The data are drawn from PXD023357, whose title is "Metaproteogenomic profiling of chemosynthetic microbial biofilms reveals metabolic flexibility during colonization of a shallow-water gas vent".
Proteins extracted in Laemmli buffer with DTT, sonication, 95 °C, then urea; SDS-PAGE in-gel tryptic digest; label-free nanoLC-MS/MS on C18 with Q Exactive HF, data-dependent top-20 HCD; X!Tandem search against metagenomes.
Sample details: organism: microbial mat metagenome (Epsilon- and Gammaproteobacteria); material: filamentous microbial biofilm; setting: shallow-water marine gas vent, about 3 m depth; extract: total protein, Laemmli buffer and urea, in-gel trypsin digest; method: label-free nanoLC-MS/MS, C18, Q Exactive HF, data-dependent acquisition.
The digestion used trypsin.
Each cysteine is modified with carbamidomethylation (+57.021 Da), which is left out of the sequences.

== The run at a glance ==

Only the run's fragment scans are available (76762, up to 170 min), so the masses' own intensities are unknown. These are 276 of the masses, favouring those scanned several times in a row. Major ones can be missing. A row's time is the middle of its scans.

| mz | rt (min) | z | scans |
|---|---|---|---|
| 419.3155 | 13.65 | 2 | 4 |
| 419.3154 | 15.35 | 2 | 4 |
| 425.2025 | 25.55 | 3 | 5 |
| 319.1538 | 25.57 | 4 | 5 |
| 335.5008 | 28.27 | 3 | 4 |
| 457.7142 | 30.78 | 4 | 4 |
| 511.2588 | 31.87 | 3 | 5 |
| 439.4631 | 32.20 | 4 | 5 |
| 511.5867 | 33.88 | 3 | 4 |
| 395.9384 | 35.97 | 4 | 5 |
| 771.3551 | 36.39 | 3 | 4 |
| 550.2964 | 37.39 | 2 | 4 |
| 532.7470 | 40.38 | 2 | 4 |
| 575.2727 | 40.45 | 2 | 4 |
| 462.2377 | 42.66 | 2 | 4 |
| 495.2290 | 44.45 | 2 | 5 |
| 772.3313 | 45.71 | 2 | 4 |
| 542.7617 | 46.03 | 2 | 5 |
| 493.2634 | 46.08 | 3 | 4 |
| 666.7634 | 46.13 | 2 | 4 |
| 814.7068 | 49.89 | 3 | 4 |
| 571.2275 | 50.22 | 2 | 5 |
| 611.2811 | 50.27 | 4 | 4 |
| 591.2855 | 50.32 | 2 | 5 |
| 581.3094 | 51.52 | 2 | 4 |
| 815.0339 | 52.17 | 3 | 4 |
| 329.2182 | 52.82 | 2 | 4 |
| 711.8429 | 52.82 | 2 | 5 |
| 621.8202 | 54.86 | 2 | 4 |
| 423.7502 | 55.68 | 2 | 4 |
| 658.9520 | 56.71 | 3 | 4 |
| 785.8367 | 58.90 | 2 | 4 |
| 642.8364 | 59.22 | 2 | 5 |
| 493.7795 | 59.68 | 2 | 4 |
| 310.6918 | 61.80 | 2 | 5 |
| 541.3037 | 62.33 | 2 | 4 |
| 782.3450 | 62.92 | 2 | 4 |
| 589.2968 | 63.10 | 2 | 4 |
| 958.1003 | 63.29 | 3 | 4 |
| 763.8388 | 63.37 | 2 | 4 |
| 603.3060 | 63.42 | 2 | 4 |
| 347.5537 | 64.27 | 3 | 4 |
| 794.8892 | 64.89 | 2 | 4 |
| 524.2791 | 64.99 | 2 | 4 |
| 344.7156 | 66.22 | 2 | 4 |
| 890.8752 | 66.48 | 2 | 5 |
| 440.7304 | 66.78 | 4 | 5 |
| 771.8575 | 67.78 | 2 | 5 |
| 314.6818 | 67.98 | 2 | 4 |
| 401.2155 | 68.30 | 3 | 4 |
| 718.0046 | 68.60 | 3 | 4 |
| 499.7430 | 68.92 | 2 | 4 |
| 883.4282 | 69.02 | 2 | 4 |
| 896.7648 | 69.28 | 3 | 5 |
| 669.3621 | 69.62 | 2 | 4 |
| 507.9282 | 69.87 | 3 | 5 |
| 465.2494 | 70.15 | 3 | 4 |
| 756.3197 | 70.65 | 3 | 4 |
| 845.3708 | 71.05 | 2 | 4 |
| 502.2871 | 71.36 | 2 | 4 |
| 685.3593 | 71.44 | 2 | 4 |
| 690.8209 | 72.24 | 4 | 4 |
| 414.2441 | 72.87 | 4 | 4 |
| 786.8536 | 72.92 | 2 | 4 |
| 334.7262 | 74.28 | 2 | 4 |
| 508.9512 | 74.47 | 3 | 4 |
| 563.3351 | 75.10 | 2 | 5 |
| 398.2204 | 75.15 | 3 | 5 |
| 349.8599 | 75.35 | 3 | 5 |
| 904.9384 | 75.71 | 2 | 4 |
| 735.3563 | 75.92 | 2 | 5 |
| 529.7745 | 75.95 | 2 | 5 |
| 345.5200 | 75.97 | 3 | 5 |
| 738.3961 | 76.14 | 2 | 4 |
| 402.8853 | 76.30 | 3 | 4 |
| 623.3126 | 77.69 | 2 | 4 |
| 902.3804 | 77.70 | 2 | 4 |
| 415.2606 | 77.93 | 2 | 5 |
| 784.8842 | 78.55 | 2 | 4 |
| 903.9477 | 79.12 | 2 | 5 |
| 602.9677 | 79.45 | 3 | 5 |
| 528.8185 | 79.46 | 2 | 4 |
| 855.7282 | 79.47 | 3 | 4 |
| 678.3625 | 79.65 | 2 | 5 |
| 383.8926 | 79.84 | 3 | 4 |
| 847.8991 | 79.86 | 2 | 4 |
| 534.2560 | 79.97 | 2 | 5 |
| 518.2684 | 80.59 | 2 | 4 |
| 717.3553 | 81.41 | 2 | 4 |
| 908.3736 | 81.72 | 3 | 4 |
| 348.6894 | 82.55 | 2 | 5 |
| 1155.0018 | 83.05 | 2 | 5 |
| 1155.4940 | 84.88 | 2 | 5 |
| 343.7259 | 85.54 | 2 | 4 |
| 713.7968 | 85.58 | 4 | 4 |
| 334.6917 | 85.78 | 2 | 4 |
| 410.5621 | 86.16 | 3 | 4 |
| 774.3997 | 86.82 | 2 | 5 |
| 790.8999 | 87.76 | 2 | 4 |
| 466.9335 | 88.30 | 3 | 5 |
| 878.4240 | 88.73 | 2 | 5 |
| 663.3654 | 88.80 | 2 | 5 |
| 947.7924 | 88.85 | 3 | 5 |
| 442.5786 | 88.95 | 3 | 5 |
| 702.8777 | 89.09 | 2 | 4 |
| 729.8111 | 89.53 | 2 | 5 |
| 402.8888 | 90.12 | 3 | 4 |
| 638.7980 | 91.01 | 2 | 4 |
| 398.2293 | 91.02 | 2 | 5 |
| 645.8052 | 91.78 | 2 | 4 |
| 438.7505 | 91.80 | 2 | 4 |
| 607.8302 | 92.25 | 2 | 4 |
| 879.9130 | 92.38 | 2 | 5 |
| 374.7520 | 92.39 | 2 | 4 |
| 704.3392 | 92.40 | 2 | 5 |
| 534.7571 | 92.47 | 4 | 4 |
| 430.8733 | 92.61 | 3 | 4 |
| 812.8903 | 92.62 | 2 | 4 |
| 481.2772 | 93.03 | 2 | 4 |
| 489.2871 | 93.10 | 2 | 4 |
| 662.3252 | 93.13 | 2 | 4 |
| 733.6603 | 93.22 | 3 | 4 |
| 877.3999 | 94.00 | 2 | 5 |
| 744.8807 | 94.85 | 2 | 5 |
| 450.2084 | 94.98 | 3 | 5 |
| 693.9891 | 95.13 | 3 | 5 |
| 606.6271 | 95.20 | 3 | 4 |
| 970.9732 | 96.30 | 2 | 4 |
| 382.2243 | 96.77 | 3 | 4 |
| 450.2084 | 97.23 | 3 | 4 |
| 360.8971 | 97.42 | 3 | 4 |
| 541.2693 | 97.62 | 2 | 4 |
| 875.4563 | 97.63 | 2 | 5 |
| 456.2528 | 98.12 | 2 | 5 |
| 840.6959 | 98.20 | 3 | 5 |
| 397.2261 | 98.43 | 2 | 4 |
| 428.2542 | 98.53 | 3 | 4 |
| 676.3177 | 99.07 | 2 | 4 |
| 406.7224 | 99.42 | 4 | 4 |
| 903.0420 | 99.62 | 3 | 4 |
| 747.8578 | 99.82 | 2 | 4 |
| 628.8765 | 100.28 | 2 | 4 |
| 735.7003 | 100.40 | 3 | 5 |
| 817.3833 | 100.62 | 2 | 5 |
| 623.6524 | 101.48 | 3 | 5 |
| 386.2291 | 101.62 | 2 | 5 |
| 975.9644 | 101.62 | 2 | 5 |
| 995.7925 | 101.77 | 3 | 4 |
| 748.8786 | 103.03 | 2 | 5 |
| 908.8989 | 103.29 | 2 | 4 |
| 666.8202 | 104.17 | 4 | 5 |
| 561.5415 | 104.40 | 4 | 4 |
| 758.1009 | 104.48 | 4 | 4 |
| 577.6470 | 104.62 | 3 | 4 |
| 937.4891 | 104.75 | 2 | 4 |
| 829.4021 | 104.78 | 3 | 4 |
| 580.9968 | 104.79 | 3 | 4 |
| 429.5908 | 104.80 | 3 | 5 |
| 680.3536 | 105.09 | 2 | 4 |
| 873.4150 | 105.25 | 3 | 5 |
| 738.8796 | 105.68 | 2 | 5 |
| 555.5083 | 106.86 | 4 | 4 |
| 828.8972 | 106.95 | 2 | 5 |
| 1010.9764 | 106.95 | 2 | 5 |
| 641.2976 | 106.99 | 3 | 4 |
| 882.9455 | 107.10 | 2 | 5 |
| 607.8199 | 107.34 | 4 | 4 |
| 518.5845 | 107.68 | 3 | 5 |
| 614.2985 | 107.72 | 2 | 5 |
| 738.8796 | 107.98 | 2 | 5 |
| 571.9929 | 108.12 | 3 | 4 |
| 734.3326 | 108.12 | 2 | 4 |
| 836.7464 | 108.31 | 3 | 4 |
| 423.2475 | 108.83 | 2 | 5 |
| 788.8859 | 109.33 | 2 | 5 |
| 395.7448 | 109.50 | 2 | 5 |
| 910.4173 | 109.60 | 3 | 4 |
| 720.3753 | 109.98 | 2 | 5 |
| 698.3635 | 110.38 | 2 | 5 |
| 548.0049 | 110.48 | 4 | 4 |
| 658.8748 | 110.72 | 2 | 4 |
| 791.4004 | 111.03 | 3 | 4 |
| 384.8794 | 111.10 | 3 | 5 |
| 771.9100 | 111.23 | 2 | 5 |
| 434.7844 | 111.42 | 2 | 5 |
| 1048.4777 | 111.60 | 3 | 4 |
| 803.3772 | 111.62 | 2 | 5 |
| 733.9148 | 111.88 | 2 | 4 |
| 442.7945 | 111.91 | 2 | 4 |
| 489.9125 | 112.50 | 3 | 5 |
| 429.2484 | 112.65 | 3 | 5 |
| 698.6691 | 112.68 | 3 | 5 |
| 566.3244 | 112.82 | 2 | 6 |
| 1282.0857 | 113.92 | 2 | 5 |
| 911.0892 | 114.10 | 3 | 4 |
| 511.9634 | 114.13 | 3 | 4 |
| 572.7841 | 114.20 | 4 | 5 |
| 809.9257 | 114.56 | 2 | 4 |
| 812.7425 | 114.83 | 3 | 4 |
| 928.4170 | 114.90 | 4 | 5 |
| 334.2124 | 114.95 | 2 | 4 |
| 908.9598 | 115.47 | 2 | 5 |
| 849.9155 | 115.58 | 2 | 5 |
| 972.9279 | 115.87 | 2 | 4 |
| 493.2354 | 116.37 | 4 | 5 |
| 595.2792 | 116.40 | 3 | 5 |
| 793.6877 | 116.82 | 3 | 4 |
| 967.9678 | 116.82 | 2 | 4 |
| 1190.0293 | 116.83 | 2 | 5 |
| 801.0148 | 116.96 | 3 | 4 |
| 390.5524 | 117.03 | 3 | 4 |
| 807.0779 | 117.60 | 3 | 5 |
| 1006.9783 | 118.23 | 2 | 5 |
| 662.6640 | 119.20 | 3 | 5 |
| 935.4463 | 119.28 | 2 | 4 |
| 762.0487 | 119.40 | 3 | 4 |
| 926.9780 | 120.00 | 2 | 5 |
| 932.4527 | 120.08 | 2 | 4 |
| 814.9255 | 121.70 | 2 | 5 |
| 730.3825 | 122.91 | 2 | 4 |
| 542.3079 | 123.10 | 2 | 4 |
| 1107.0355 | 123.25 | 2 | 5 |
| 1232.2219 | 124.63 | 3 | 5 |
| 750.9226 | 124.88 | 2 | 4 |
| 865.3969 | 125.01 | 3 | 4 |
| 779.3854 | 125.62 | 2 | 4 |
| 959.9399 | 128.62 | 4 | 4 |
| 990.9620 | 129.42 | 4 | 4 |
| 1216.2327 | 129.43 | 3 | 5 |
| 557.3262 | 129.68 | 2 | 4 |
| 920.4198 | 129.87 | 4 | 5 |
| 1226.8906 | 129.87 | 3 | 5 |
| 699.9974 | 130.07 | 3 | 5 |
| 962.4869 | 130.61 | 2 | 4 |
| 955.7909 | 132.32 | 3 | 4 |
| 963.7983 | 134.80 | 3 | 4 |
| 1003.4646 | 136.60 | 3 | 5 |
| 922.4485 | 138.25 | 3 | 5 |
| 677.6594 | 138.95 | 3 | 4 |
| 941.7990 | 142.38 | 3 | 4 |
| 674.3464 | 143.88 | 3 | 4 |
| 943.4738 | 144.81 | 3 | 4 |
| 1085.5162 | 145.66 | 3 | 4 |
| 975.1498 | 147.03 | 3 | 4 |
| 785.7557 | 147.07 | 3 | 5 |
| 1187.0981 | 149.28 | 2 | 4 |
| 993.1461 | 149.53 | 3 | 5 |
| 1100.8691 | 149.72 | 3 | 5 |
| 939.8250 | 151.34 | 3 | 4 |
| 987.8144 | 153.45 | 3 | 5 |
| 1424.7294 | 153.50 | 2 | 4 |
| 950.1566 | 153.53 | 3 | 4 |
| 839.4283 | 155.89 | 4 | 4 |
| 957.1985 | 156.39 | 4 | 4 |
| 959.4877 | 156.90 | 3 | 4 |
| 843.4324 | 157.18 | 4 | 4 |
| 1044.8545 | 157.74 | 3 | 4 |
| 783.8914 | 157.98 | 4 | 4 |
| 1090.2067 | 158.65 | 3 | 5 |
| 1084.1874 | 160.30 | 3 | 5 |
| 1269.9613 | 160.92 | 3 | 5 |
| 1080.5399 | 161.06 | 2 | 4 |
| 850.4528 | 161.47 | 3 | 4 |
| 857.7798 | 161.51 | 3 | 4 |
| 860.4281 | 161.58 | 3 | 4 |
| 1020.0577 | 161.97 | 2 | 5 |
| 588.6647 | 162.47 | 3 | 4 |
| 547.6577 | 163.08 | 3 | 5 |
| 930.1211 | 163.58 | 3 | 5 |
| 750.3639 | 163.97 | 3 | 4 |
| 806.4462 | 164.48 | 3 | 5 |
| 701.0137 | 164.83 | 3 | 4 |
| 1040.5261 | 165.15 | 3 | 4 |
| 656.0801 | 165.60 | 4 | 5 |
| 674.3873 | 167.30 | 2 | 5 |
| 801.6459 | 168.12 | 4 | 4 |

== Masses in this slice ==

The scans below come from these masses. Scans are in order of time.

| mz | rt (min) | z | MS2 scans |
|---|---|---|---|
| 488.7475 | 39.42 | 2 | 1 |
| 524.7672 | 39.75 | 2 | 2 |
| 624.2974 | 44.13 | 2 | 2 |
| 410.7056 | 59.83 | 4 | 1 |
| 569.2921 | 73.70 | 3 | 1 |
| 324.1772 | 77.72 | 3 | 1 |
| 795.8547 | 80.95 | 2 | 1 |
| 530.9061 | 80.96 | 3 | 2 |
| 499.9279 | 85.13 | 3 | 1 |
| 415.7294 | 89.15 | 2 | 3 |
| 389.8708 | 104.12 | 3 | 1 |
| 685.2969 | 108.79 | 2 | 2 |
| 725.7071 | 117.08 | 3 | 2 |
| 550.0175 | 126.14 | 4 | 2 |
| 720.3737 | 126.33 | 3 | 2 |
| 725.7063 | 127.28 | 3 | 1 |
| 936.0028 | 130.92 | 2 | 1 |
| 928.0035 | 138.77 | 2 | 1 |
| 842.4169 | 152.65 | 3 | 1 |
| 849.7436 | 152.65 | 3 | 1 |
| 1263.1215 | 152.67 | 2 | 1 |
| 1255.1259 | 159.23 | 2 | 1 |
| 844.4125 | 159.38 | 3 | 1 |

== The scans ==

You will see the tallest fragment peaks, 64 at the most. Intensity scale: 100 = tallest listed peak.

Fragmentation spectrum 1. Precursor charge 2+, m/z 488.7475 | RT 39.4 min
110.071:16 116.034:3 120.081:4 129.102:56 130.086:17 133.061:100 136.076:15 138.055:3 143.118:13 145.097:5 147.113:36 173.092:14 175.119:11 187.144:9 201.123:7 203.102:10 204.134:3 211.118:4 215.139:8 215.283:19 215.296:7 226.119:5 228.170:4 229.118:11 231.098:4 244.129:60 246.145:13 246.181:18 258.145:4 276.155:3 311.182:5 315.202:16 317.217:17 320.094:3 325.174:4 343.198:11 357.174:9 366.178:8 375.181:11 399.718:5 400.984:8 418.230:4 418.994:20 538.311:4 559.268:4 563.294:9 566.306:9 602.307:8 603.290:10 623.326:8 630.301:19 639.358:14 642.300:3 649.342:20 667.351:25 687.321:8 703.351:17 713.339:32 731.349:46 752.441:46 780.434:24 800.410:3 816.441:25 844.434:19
Suggested sequence: AM[Oxidation]RPSATLN, probability 99%
Matched peaks: y1-NH3 (116.034), y1 (133.061), y2-NH3 (229.118), y2 (246.145), b3-CH4SO (311.182), b3-H2O (357.174), b7++ (366.178), b3 (375.181), y4 (418.230), b5 (559.268), b6-CH4SO (566.306), a6 (602.307), b6 (630.301), b7-CH4SO (667.351), a7 (703.351), b7-H2O (713.339), b7 (731.349), b8-CH4SO (780.434), a8 (816.441), b8 (844.434)

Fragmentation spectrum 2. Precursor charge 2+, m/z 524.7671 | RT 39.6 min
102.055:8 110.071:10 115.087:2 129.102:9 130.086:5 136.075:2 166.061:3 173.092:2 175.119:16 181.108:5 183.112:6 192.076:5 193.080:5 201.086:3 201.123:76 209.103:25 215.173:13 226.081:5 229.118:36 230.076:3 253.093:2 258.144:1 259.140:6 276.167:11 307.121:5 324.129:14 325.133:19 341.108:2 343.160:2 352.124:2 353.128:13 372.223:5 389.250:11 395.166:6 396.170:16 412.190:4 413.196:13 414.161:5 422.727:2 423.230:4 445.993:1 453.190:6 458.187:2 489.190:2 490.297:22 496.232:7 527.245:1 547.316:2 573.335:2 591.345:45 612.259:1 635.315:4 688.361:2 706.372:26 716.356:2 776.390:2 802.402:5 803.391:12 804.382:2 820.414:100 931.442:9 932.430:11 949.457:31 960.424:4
Suggested sequence: VENDTTLTR, probability 99%
Matched peaks: E immonium (102.055), y1 (175.119), a2 (201.123), b2 (229.118), int(ND) (230.076), y2-NH3 (259.140), y2 (276.167), b3 (343.160), y3-NH3 (372.223), y3 (389.250), b4 (458.187), y4 (490.297), y5-H2O (573.335), y5 (591.345), y6-H2O (688.361), y6 (706.372), y7-H2O (802.402), y7-NH3 (803.391), y7 (820.414), y8-H2O (931.442), y8-NH3 (932.430), y8 (949.457)

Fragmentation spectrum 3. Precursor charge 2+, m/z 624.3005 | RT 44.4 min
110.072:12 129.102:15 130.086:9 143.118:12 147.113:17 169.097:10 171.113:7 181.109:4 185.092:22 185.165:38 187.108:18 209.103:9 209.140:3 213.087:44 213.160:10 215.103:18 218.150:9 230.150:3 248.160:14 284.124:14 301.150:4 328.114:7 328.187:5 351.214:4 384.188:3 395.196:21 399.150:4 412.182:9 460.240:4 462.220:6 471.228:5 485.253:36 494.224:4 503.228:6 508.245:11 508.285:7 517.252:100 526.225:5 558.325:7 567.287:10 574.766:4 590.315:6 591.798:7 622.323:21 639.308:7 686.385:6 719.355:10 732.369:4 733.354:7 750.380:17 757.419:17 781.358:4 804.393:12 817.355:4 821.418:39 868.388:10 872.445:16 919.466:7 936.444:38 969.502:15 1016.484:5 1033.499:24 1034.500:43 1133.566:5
Suggested sequence: VDPDAQNIM[Oxidation]TK, probability 99%
Matched peaks: y1-H2O (129.102), y1-NH3 (130.086), y1 (147.113), int(DP-CO) (185.092), a2 (187.108), int(DP) (213.087), b2 (215.103), y2-H2O (230.150), y2 (248.160), int(PDA) (284.124), int(DPD) (328.114), y3 (395.196), int(DPDA) (399.150), int(PDAQ) (412.182), y9-CH4SO++ (485.253), int(QNIM[Oxidation]) (503.228), y9-H2O++ (508.245), y4 (508.285), y9++ (517.252), int(PDAQN) (526.225), y5-CH4SO (558.325), y10++ (574.766), y5 (622.323), int(PDAQNI) (639.308), y6-CH4SO (686.385), y6-H2O (732.369), y6-NH3 (733.354), y6 (750.380), y7-CH4SO (757.419), y7-NH3 (804.393), y7 (821.418), y8-CH4SO (872.445), y8 (936.444), y9-CH4SO (969.502), y9 (1033.499)

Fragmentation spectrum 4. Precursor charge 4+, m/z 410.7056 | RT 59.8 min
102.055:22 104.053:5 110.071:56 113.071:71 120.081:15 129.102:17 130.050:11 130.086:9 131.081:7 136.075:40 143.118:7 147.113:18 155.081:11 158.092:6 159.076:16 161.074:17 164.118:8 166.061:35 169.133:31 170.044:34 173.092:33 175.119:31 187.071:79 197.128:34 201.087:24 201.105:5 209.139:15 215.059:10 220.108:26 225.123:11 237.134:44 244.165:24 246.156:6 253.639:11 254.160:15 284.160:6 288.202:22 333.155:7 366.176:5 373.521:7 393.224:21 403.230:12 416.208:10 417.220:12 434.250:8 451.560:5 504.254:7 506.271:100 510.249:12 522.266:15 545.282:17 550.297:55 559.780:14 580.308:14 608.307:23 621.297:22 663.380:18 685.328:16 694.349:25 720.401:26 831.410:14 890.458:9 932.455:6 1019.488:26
Suggested sequence: GMVHPVSTHNYELR, probability 99%
Matched peaks: E immonium (102.055), M immonium (104.053), H immonium (110.071), Y immonium (136.075), y1-NH3 (158.092), a2 (161.074), y1 (175.119), int(PVS) (284.160), y2 (288.202), y9+++ (373.521), y6++ (416.208), y11+++ (451.560), y8++ (510.249), int(PVSTH) (522.266), y9++ (559.780), y4 (580.308), y10++ (608.307), y5 (694.349), y6 (831.410), y7 (932.455), y8 (1019.488)

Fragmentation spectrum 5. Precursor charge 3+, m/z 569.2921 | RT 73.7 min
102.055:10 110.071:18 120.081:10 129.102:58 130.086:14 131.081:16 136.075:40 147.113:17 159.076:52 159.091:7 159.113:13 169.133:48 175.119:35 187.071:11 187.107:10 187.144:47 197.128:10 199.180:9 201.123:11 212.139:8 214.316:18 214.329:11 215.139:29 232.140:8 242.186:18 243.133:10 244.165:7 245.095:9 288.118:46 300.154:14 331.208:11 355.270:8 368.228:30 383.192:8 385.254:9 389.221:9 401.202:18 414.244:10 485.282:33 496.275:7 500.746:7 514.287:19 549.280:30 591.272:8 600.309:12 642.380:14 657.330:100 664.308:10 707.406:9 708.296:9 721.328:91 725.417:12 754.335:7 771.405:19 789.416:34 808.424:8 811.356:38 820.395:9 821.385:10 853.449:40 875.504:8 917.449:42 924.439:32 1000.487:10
Suggested sequence: TGELLKM[Oxidation]PVGDAM[Oxidation]VGR, probability 99%
Matched peaks: E immonium (102.055), a2 (131.081), b2 (159.076), y1 (175.119), y2 (232.140), b3 (288.118), int(GEL) (300.154), y3 (331.208), int(LLK) (355.270), b4-H2O (383.192), int(LKM[Oxidation]) (389.221), b4 (401.202), y4-CH4SO (414.244), y5-CH4SO (485.282), b5-H2O (496.275), b5 (514.287), y5 (549.280), y6-CH4SO (600.309), b6 (642.380), y7-CH4SO (657.330), y6 (664.308), y7 (721.328), b7-CH4SO (725.417), b7-H2O (771.405), b7 (789.416), y8 (820.395), y9-CH4SO (853.449), y9 (917.449), y10-CH4SO (1000.487)

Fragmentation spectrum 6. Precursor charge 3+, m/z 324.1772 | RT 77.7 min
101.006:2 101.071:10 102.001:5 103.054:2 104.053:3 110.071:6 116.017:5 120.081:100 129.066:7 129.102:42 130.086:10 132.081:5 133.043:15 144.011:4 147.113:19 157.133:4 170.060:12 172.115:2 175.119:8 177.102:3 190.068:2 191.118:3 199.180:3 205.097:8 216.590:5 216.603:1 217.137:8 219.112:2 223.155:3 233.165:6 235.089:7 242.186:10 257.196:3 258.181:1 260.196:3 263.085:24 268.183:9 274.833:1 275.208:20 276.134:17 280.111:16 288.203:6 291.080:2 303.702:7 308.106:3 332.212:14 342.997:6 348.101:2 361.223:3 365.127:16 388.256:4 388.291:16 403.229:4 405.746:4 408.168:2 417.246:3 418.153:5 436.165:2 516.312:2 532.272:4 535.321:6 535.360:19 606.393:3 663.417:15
Suggested sequence: CFQIFKK, probability 45%; else CFQIKFK, probability 30%; else something unlisted, probability 25%
Matched peaks (first sequence): Q immonium (101.071), F immonium (120.081), y1-H2O (129.102), y1-NH3 (130.086), a1 (133.043), y1 (147.113), y2-H2O (257.196), y2-NH3 (258.181), y4++ (268.183), y2 (275.208), int(FQ) (276.134), a2 (280.111), b2 (308.106), y5++ (332.212), y6++ (405.746), a3 (408.168), b3-H2O (418.153), b3 (436.165), y4 (535.360), y5 (663.417)

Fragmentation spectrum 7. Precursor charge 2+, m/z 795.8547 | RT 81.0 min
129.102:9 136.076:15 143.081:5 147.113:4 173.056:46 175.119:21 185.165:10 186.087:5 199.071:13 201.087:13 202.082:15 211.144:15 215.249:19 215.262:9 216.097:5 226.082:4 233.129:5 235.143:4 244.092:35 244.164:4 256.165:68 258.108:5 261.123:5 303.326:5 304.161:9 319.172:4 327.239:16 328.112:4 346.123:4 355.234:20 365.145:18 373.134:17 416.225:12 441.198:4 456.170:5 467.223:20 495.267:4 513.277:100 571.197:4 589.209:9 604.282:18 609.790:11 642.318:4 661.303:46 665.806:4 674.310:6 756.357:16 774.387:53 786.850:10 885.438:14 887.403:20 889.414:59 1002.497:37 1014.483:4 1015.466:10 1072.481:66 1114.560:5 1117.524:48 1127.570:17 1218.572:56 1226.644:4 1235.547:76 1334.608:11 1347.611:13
Suggested sequence: DGAETDLDLGHYER, probability 90%; else DGAETDLDIGHYER, probability 10%
Matched peaks (first sequence): Y immonium (136.076), b2 (173.056), y1 (175.119), int(AE) (201.087), a3 (216.097), b3-H2O (226.082), b3 (244.092), int(GAE) (258.108), y2 (304.161), int(ETD-H2O) (328.112), int(ETD) (346.123), b4 (373.134), b5-H2O (456.170), y3 (467.223), b6-H2O (571.197), b6 (589.209), y4 (604.282), y10++ (609.790), y5 (661.303), y11++ (674.310), y6 (774.387), parent-H2O++ (786.850), y7 (889.414), y8 (1002.497), y9 (1117.524), y10 (1218.572), y11 (1347.611)

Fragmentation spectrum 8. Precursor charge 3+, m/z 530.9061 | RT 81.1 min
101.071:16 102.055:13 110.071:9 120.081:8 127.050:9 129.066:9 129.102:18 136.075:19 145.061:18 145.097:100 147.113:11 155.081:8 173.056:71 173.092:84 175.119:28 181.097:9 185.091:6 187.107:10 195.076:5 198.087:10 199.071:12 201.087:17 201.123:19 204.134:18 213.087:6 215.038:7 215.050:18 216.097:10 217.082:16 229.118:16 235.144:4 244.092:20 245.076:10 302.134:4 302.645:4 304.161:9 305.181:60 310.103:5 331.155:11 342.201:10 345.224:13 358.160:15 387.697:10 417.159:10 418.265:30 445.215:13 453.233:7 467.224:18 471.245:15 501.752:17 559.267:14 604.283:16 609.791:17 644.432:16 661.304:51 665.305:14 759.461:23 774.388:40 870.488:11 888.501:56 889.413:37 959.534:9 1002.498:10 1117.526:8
The same neutral mass as scan 7, in a different charge state and at about the same time. The peaks in common include that scan's y3, y4, y5, y6, y7, y8, y9 and y10++.
Suggested sequence: DGAETDLDLGHYER, probability 90%; else DGAETDLDIGHYER, probability 10%
Matched peaks (first sequence): E immonium (102.055), H immonium (110.071), Y immonium (136.075), a2 (145.061), b2 (173.056), y1 (175.119), a3 (216.097), b3 (244.092), int(AET) (302.134), y4++ (302.645), y2 (304.161), y5++ (331.155), int(LDL) (342.201), y6++ (387.697), int(AETD) (417.159), y7++ (445.215), y3 (467.224), y8++ (501.752), y9++ (559.267), y4 (604.283), y10++ (609.791), y5 (661.304), y11-H2O++ (665.305), y6 (774.388), y7 (889.413), y8 (1002.498), y9 (1117.526)

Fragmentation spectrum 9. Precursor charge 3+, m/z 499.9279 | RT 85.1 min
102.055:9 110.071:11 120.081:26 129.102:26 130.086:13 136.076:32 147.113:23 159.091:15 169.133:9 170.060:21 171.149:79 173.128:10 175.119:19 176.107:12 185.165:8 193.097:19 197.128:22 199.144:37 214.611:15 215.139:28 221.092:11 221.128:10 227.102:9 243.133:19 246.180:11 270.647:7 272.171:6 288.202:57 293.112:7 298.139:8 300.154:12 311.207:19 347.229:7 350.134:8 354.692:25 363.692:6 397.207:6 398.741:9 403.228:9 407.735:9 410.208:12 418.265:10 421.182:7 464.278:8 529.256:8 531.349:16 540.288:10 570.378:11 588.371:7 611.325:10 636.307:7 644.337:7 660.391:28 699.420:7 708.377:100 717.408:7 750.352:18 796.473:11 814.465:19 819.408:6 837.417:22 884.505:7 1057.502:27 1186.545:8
Suggested sequence: VVLEGYEPAHDLR, probability 99%
Matched peaks: E immonium (102.055), H immonium (110.071), Y immonium (136.076), a2 (171.149), y1 (175.119), int(GY-CO) (193.097), b2 (199.144), int(LE-CO) (215.139), int(GY) (221.092), int(EP) (227.102), int(LE) (243.133), y4++ (270.647), y2 (288.202), int(YE) (293.112), int(EPA) (298.139), int(LEG) (300.154), int(EGY) (350.134), y6++ (354.692), y3 (403.228), y7-H2O++ (410.208), int(PAHD) (421.182), y9++ (529.256), y4 (540.288), y5 (611.325), y6 (708.377), y7-H2O (819.408), y7 (837.417), y9 (1057.502), y10 (1186.545)

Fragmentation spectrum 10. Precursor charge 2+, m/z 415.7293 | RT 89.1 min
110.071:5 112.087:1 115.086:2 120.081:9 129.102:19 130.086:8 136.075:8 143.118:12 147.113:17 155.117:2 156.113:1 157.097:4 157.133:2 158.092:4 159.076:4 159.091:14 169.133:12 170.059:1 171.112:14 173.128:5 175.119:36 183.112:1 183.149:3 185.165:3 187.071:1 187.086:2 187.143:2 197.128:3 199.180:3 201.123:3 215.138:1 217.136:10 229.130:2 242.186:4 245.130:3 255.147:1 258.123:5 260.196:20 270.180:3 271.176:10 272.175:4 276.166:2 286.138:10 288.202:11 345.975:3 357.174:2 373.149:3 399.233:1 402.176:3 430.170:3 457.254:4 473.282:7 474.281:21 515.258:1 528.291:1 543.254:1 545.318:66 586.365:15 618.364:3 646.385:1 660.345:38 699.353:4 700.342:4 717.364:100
Suggested sequence: LGDAWLR, probability 99%
Matched peaks: R-NH3 immonium (112.087), a2 (143.118), y1-NH3 (158.092), int(DA-CO) (159.076), W immonium (159.091), b2 (171.112), y1 (175.119), int(DA) (187.071), int(AW) (258.123), y2-NH3 (271.176), b3 (286.138), y2 (288.202), b4 (357.174), int(DAW) (373.149), int(GDAW) (430.170), y3-NH3 (457.254), y3 (474.281), a5 (515.258), y4-NH3 (528.291), b5 (543.254), y4 (545.318), y5 (660.345), y6-H2O (699.353), y6-NH3 (700.342), y6 (717.364)

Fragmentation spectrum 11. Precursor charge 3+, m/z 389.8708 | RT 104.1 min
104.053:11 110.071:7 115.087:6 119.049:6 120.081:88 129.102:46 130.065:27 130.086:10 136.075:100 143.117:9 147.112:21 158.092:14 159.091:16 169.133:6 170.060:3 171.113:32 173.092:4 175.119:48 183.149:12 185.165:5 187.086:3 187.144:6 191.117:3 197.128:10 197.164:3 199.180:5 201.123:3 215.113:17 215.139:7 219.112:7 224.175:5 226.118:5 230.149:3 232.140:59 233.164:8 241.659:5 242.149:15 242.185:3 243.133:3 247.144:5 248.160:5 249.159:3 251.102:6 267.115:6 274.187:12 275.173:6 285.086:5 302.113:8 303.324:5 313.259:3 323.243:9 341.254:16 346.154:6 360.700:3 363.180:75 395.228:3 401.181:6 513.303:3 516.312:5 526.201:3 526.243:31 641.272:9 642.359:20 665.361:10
Suggested sequence: KLVWDYMGR, probability 99%
Matched peaks: M immonium (104.053), Y immonium (136.075), y1-NH3 (158.092), W immonium (159.091), y1 (175.119), y2-NH3 (215.113), b2-H2O (224.175), y2 (232.140), b2 (242.185), int(WD) (302.113), a3 (313.259), b3-H2O (323.243), b3 (341.254), y3-NH3 (346.154), y3 (363.180), int(VWD) (401.181), y4 (526.243), y5 (641.272), b5 (642.359)

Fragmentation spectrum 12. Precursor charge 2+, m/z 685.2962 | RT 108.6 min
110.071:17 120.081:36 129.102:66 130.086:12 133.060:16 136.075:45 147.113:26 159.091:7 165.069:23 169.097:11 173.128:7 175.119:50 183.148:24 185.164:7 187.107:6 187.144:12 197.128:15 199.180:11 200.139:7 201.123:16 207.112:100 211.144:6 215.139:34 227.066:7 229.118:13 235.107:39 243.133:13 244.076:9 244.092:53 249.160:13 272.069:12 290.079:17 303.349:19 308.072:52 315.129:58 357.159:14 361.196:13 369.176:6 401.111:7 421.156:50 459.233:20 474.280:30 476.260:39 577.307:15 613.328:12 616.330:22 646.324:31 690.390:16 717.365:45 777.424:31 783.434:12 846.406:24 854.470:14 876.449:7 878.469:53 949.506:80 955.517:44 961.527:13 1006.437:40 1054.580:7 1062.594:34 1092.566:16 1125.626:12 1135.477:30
Suggested sequence: SFECEAGDIWR, probability 99%
Matched peaks: F immonium (120.081), W immonium (159.091), y1 (175.119), a2 (207.112), b2 (235.107), int(AGD) (244.092), y2 (361.196), y3 (474.280), y5 (646.324), y6 (717.365), y7 (846.406), y8 (1006.437), y9 (1135.477)

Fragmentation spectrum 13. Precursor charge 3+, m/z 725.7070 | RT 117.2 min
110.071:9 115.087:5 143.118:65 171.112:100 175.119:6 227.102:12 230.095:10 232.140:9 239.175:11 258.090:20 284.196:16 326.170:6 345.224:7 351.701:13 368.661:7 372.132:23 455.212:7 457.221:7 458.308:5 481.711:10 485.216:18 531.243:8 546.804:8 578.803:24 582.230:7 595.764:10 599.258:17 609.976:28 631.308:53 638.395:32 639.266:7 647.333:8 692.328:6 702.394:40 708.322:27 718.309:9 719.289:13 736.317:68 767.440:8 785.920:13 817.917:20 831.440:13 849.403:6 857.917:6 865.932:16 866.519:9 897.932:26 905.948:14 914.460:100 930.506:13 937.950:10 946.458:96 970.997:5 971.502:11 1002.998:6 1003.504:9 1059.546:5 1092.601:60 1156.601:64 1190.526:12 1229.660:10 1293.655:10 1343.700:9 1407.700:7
Suggested sequence: AVIPCNINHPEVEPM[Oxidation]IIGR, probability 99%
Matched peaks: H immonium (110.071), a2 (143.118), b2 (171.112), y1 (175.119), int(PE) (227.102), int(PC-CO) (230.095), y2 (232.140), int(PC) (258.090), b3 (284.196), int(PEV) (326.170), y3 (345.224), y6++ (351.701), int(PCN) (372.132), int(PEVE) (455.212), y4 (458.308), int(IPCN) (485.216), y10-CH4SO++ (546.804), y10++ (578.803), int(PCNIN) (599.258), y16+++ (631.308), y6-CH4SO (638.395), y11++ (647.333), y6 (702.394), int(PCNINH) (736.317), y7-CH4SO (767.440), y14-CH4SO++ (785.920), y14++ (817.917), y7 (831.440), y15-CH4SO++ (865.932), y15++ (897.932), y16-CH4SO++ (914.460), y8 (930.506), y16-NH3++ (937.950), y16++ (946.458), y17-CH4SO++ (970.997), y17-CH4SO++ iso1 (971.502), y17++ (1002.998), y17++ iso1 (1003.504), y9 (1059.546), y10-CH4SO (1092.601), y10 (1156.601), y11-CH4SO (1229.660), y11 (1293.655), y12-CH4SO (1343.700), y12 (1407.700)

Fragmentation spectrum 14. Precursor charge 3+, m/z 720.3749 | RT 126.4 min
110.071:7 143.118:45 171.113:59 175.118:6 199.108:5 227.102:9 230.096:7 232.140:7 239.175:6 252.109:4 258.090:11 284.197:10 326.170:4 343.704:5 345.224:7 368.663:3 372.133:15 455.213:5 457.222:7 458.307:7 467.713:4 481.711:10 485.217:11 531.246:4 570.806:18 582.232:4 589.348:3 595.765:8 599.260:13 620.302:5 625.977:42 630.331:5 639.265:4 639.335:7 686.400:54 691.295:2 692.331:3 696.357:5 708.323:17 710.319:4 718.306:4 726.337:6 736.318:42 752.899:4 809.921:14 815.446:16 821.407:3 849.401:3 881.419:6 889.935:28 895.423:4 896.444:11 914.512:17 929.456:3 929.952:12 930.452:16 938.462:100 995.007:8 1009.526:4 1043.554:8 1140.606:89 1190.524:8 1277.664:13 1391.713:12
Against scan 13, the neutral mass is about 16.00 Da lighter. Recurring here: scan 13's b2, b3, y1, y2, y3 and y4. Shifted by that mass, divided by the ion's charge: that scan's y6 to 686.400, y6++ to 343.704, y7 to 815.446, y8 to 914.512, y9 to 1043.554.
Suggested sequence: AVIPCNINHPEVEPMIIGR, probability 99%
Matched peaks: H immonium (110.071), a2 (143.118), b2 (171.113), y1 (175.118), int(PE-CO) (199.108), int(PE) (227.102), int(PC-CO) (230.096), y2 (232.140), int(NH) (252.109), int(PC) (258.090), b3 (284.197), int(PEV) (326.170), y6++ (343.704), y3 (345.224), int(PCN) (372.133), int(PEVE) (455.213), y4 (458.307), int(IPCN) (485.217), y10++ (570.806), y5 (589.348), int(PCNIN) (599.260), y16+++ (625.977), y11-H2O++ (630.331), y11++ (639.335), y6 (686.400), y12++ (696.357), int(PCNINH) (736.318), y13++ (752.899), y14++ (809.921), y7 (815.446), y15-NH3++ (881.419), y15++ (889.935), y8 (914.512), y16-H2O++ (929.456), y16-NH3++ (929.952), y16-NH3++ iso1 (930.452), y16++ (938.462), y17++ (995.007), y9 (1043.554), y10 (1140.606), y11 (1277.664), y12 (1391.713)

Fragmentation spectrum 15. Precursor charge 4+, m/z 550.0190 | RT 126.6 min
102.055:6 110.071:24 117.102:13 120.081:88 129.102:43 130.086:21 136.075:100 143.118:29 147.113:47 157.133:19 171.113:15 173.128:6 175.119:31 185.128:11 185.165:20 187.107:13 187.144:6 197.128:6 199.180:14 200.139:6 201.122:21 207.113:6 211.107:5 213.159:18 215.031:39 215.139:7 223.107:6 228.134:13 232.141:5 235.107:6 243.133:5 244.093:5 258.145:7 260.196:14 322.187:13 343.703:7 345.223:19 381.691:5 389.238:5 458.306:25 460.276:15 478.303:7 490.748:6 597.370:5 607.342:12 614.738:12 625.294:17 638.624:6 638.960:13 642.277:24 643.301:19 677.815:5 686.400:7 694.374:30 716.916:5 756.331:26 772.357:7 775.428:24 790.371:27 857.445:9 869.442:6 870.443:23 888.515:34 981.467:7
Suggested sequence: AVIPCNINHPEVEPMIIGR, carrying a calcium ion in place of two protons (+37.947 Da) at an undetermined site, probability 40%; else something unlisted, probability 60%
Matched peaks: E immonium (102.055), H immonium (110.071), a2 (143.118), b2 (171.113), y1 (175.119), y2 (232.141), y6++ (343.703), y3 (345.223), y4 (458.306), y16+++ (638.624), b11++ (642.277), y6 (686.400), b13++ (756.331)

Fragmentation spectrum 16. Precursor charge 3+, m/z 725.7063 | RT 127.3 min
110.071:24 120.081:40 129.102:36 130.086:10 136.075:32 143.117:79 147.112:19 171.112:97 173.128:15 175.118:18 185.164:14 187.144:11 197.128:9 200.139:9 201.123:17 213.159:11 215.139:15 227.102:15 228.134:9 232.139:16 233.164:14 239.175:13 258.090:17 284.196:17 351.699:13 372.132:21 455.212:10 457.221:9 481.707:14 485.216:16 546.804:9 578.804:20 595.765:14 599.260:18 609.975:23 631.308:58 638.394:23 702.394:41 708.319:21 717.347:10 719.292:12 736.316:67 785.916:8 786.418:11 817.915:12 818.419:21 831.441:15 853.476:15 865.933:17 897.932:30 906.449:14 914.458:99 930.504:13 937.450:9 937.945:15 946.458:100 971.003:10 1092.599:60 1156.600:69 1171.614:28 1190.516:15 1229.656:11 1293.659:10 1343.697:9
The same precursor as scan 13, but 10 min later. The peaks in common include scan 13's y8, y10, y10++, y11, y14++, y15++, y16++ and y16+++.
Suggested sequence: AVIPCNINHPEVEPM[Oxidation]IIGR, probability 99%
Matched peaks: H immonium (110.071), a2 (143.117), b2 (171.112), y1 (175.118), y2 (232.139), b3 (284.196), y6++ (351.699), int(PCN) (372.132), int(PEVE) (455.212), int(IPCN) (485.216), y10-CH4SO++ (546.804), y10++ (578.804), int(PCNIN) (599.260), y16+++ (631.308), y6-CH4SO (638.394), y6 (702.394), int(PCNINH) (736.316), y14-CH4SO++ (785.916), y14-CH4SO++ iso1 (786.418), y14++ (817.915), y14++ iso1 (818.419), y7 (831.441), y15-CH4SO++ (865.933), y15++ (897.932), y16-CH4SO++ (914.458), y8 (930.504), y16-H2O++ (937.450), y16-NH3++ (937.945), y16++ (946.458), y10-CH4SO (1092.599), y10 (1156.600), y11-CH4SO (1229.656), y11 (1293.659), y12-CH4SO (1343.697)

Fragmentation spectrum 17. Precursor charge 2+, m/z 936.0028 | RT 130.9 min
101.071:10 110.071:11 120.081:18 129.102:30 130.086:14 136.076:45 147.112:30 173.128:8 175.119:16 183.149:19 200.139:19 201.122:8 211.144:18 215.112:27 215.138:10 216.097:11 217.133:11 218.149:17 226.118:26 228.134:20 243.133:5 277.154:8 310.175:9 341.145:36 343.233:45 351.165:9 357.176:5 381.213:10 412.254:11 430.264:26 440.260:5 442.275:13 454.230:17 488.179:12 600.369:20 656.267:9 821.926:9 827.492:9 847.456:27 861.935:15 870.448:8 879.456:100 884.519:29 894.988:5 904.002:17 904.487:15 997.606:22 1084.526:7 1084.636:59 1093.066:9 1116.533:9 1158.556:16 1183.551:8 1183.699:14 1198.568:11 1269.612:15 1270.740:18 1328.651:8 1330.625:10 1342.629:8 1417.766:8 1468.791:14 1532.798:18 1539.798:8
Suggested sequence: IPQDM[Oxidation]SVSLGNLGLSPVK, probability 99%
Matched peaks: Q immonium (101.071), y1-H2O (129.102), y1-NH3 (130.086), y1 (147.112), int(SL-CO) (173.128), a2 (183.149), int(NL-CO) (200.139), int(SL) (201.122), b2 (211.144), int(PQ) (226.118), int(NL) (228.134), int(PQD) (341.145), y3 (343.233), y4-H2O (412.254), y4 (430.264), b4 (454.230), int(PQDM[Oxidation]) (488.179), y6 (600.369), y16-H2O++ (821.926), y8 (827.492), y17-CH4SO++ (847.456), y17-H2O++ (870.448), y17++ (879.456), y9 (884.519), parent-CH4SO++ (904.002), y10 (997.606), y11 (1084.636), b11 (1158.556), y12 (1183.699), y13 (1270.740), b13 (1328.651), y14 (1417.766), y15-CH4SO (1468.791), y15 (1532.798)

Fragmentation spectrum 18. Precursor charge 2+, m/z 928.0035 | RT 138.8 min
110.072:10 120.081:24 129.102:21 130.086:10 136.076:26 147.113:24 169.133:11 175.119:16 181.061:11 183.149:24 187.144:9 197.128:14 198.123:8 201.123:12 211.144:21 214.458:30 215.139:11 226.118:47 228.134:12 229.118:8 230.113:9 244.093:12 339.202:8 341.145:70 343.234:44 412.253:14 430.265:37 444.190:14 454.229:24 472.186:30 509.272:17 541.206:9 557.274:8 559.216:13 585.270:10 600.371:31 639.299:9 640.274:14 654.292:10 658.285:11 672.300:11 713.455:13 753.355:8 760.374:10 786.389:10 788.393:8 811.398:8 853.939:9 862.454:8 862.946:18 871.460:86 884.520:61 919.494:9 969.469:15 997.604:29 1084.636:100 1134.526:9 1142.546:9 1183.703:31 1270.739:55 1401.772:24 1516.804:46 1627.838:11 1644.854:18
Relative to scan 17, this peptide measures about 16.00 Da lighter. Shared peaks include that scan's y3, y4, y6, y9, y10, y11, y12 and y13. Shifted by that mass, divided by the ion's charge: scan 17's b11 to 1142.546, y14 to 1401.772, y15 to 1516.804, y17++ to 871.460.
Suggested sequence: IPQDMSVSLGNLGLSPVK, probability 99%
Matched peaks: y1-H2O (129.102), y1-NH3 (130.086), y1 (147.113), int(PV-CO) (169.133), a2 (183.149), int(PV) (197.128), int(PQ-CO) (198.123), int(SL) (201.123), b2 (211.144), int(PQ) (226.118), int(NL) (228.134), int(QD) (244.093), b3 (339.202), int(PQD) (341.145), y3 (343.234), y4-H2O (412.253), y4 (430.265), b4 (454.229), int(PQDM) (472.186), a5 (557.274), int(PQDMS) (559.216), b5 (585.270), y6 (600.371), b6-H2O (654.292), int(PQDMSV) (658.285), b6 (672.300), y7 (713.455), b7-H2O (753.355), y17-H2O++ (862.454), y17-NH3++ (862.946), y17++ (871.460), y9 (884.520), parent-NH3++ (919.494), y10 (997.604), y11 (1084.636), b11 (1142.546), y12 (1183.703), y13 (1270.739), y14 (1401.772), y15 (1516.804), y16-NH3 (1627.838), y16 (1644.854)

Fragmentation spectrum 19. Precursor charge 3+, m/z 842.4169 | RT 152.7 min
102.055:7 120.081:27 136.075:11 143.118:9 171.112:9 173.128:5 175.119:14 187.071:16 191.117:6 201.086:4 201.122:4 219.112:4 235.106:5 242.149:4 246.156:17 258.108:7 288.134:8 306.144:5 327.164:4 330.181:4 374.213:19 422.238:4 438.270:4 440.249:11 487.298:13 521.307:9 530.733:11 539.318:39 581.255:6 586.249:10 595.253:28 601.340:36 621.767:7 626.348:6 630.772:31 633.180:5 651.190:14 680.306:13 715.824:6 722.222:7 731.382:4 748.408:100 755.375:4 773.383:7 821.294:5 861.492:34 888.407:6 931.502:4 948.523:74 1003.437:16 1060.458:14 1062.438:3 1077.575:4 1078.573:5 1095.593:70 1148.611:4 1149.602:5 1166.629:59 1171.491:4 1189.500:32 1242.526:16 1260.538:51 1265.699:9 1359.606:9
Suggested sequence: TPGALVSM[Oxidation]DDGEAVAFSIFNLQAR, probability 98%
Matched peaks: E immonium (102.055), F immonium (120.081), a2 (171.112), int(SI-CO) (173.128), y1 (175.119), int(GE) (187.071), int(AF-CO) (191.117), int(EA) (201.086), int(SI) (201.122), int(AF) (219.112), int(FS) (235.106), int(LQ) (242.149), y2 (246.156), int(GEA) (258.108), int(AFS-H2O) (288.134), int(AFS) (306.144), b4 (327.164), y3 (374.213), b5-H2O (422.238), int(PGALV) (438.270), b5 (440.249), y4 (487.298), b6-H2O (521.307), b6 (539.318), y5 (601.340), b7 (626.348), y6-NH3 (731.382), y6 (748.408), b8-H2O (755.375), b8 (773.383), y7 (861.492), b9 (888.407), y8-NH3 (931.502), y8 (948.523), b10 (1003.437), b11 (1060.458), y9-H2O (1077.575), y9-NH3 (1078.573), y9 (1095.593), y10-H2O (1148.611), y10-NH3 (1149.602), y10 (1166.629), b12-H2O (1171.491), b12 (1189.500), b13-H2O (1242.526), b13 (1260.538), y11 (1265.699), b14 (1359.606)

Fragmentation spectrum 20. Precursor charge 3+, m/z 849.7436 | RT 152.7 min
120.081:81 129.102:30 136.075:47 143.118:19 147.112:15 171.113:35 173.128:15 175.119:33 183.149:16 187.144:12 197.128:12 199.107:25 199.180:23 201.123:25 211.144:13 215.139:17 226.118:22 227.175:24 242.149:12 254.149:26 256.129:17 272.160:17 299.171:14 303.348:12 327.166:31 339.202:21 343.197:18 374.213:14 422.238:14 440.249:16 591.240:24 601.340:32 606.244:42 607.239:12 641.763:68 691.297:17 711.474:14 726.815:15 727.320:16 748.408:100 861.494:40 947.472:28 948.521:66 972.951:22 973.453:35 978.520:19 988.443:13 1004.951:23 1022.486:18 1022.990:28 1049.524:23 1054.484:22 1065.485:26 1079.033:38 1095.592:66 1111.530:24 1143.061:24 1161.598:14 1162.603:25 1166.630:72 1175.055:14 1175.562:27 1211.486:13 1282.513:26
Compared with scan 19, the neutral mass is about 21.98 Da heavier. Recurring here: that scan's y1, y3, y5, y6, y7, y8, y9 and y10. Shifted by that mass: scan 19's b12 to 1211.486, b13 to 1282.513.
Suggested sequence: TPGALVSM[Oxidation]DDGEAVAFSIFNLQAR, carrying a sodium ion in place of a proton (+21.982 Da) at an undetermined site, probability 90%
Matched peaks: F immonium (120.081), a2 (171.113), int(SI-CO) (173.128), y1 (175.119), b2 (199.107), int(SI) (201.123), int(PGA) (226.118), int(LQ) (242.149), b3 (256.129), a4 (299.171), b4 (327.166), int(PGAL) (339.202), y3 (374.213), b5-H2O (422.238), b5 (440.249), y5 (601.340), y6 (748.408), y7 (861.494), y8 (948.521), y18-CH4SO++ (972.951), y18-CH4SO++ iso1 (973.453), y18++ (1004.951), y19-CH4SO++ (1022.486), y19-CH4SO++ iso1 (1022.990), y19++ (1054.484), y9 (1095.592), y22-CH4SO++ (1143.061), y10 (1166.630), y22++ (1175.055), y22++ iso1 (1175.562), b12 (1211.486), b13 (1282.513)

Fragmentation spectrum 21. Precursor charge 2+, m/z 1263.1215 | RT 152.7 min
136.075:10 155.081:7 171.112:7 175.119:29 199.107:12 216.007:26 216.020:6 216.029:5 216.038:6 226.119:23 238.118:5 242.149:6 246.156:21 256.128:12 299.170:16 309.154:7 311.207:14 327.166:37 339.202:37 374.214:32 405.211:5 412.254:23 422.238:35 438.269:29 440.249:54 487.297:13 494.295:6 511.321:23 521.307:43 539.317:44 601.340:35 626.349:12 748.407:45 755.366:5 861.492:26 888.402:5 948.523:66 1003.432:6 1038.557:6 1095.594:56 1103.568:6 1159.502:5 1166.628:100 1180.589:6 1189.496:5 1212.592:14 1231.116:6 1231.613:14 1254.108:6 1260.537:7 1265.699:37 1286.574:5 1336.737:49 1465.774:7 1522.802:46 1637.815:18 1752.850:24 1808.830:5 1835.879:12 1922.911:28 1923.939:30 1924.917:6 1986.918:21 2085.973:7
Same neutral mass as scan 19, at another charge and at about the same time. The peaks in common include scan 19's y4, y5, y6, y7, y8, y9, y10 and y11.
Suggested sequence: TPGALVSM[Oxidation]DDGEAVAFSIFNLQAR, probability 99%
Matched peaks: int(PG) (155.081), a2 (171.112), y1 (175.119), b2 (199.107), int(PGA) (226.119), b3-H2O (238.118), int(LQ) (242.149), y2 (246.156), b3 (256.128), a4 (299.170), b4-H2O (309.154), b4 (327.166), int(PGAL) (339.202), y3 (374.214), int(VAFS) (405.211), a5 (412.254), b5-H2O (422.238), int(PGALV) (438.269), b5 (440.249), y4 (487.297), a6 (511.321), b6-H2O (521.307), b6 (539.317), y5 (601.340), b7 (626.349), y6 (748.407), b8-H2O (755.366), y7 (861.492), b9 (888.402), y8 (948.523), b10 (1003.432), y9 (1095.594), y10 (1166.628), y23-CH4SO++ (1180.589), b12 (1189.496), y23++ (1212.592), parent-CH4SO++ (1231.116), parent-CH4SO++ iso1 (1231.613), parent-H2O++ (1254.108), b13 (1260.537), y11 (1265.699), y12 (1336.737), y13 (1465.774), y14 (1522.802), y15 (1637.815), y16 (1752.850), y17-CH4SO (1835.879), y18-CH4SO (1922.911), y18 (1986.918), y19 (2085.973)

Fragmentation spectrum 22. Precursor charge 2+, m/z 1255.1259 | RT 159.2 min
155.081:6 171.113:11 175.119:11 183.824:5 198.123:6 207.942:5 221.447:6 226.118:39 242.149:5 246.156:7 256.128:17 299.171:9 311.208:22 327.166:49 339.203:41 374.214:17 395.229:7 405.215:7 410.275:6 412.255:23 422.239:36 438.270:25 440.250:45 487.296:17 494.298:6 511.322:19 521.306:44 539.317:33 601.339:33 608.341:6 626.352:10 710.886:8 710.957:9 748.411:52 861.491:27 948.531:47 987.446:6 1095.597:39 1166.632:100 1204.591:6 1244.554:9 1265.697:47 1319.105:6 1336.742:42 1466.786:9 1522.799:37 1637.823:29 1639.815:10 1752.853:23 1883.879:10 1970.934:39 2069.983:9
Against scan 21, this peptide measures about 15.99 Da lighter. The peaks in common include that scan's y8, y9, y10, y11, y12, y14, y15 and y16. Shifted by that mass, divided by the ion's charge: that scan's b10 to 987.446, b13 to 1244.554, y18 to 1970.934, y19 to 2069.983, y23++ to 1204.591.
Suggested sequence: TPGALVSMDDGEAVAFSIFNLQAR, probability 99%
Matched peaks: int(PG) (155.081), a2 (171.113), y1 (175.119), int(PGA) (226.118), int(LQ) (242.149), y2 (246.156), b3 (256.128), a4 (299.171), b4 (327.166), int(PGAL) (339.203), y3 (374.214), int(VAFS) (405.215), a5 (412.255), b5-H2O (422.239), int(PGALV) (438.270), b5 (440.250), y4 (487.296), a6 (511.322), b6-H2O (521.306), b6 (539.317), y5 (601.339), b7-H2O (608.341), b7 (626.352), y6 (748.411), y7 (861.491), y8 (948.531), b10 (987.446), y9 (1095.597), y10 (1166.632), y23++ (1204.591), b13 (1244.554), y11 (1265.697), y12 (1336.742), y14 (1522.799), y15 (1637.823), y16 (1752.853), y17 (1883.879), y18 (1970.934), y19 (2069.983)

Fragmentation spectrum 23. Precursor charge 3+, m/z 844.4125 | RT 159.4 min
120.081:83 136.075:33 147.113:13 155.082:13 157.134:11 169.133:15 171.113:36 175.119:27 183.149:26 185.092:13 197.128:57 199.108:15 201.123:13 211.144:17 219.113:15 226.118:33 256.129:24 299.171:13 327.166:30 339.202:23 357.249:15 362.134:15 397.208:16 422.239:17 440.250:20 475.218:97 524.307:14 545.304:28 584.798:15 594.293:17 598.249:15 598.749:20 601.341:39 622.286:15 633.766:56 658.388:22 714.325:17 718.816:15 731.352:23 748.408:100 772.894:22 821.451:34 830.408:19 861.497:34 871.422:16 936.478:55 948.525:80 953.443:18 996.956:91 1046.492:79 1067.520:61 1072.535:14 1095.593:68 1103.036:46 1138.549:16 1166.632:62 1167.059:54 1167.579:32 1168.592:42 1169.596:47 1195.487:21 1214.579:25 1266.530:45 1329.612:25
Compared with scan 20, this peptide measures about 15.99 Da lighter. The peaks in common include scan 20's b5, y1, y5, y6, y7, y8, y9 and y10. Moved by the same mass, divided by the ion's charge: that scan's b12 to 1195.487, b13 to 1266.530, y18++ to 996.956, y19++ to 1046.492, y22++ to 1167.059.
Suggested sequence: TPGALVSMDDGEAVAFSIFNLQAR with a sodium ion in place of a proton (+21.982 Da) (unlocalised), probability 90%
Matched peaks: F immonium (120.081), int(PG) (155.082), a2 (171.113), y1 (175.119), b2 (199.108), int(SI) (201.123), int(AF) (219.113), int(PGA) (226.118), b3 (256.129), a4 (299.171), b4 (327.166), int(PGAL) (339.202), b5-H2O (422.239), b5 (440.250), y5 (601.341), y6 (748.408), y14++ (772.894), y15++ (830.408), y7 (861.497), y8 (948.525), y17++ (953.443), y18++ (996.956), y19++ (1046.492), y9 (1095.593), y20++ (1103.036), y21++ (1138.549), y10 (1166.632), y22++ (1167.059), b12 (1195.487), b13 (1266.530)

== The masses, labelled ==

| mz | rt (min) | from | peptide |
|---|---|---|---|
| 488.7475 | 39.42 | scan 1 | AM[Oxidation]RPSATLN |
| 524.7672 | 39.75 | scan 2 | VENDTTLTR |
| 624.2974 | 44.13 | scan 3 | VDPDAQNIM[Oxidation]TK |
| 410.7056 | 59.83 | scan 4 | GMVHPVSTHNYELR |
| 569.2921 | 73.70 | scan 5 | TGELLKM[Oxidation]PVGDAM[Oxidation]VGR |
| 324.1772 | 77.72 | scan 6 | CFQIFKK (only a guess) |
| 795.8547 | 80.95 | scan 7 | DGAETDLDLGHYER |
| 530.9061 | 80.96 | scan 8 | DGAETDLDLGHYER |
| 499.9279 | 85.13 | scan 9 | VVLEGYEPAHDLR |
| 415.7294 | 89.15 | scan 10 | LGDAWLR |
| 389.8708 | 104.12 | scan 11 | KLVWDYMGR |
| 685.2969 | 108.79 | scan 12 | SFECEAGDIWR |
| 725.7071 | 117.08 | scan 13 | AVIPCNINHPEVEPM[Oxidation]IIGR |
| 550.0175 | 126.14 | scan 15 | AVIPCNINHPEVEPMIIGR and a calcium ion in place of two protons (+37.947 Da), position not fixed by the fragments (only a guess) |
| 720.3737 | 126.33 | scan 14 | AVIPCNINHPEVEPMIIGR |
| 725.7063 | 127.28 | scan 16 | AVIPCNINHPEVEPM[Oxidation]IIGR |
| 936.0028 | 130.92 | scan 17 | IPQDM[Oxidation]SVSLGNLGLSPVK |
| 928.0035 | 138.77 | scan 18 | IPQDMSVSLGNLGLSPVK |
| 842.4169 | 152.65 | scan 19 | TPGALVSM[Oxidation]DDGEAVAFSIFNLQAR |
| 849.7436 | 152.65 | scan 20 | TPGALVSM[Oxidation]DDGEAVAFSIFNLQAR with a sodium ion in place of a proton (+21.982 Da) (unlocalised) |
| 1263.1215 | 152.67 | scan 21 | TPGALVSM[Oxidation]DDGEAVAFSIFNLQAR |
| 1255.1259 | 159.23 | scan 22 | TPGALVSMDDGEAVAFSIFNLQAR |
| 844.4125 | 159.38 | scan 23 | TPGALVSMDDGEAVAFSIFNLQAR with a sodium ion in place of a proton (+21.982 Da) (unlocalised) |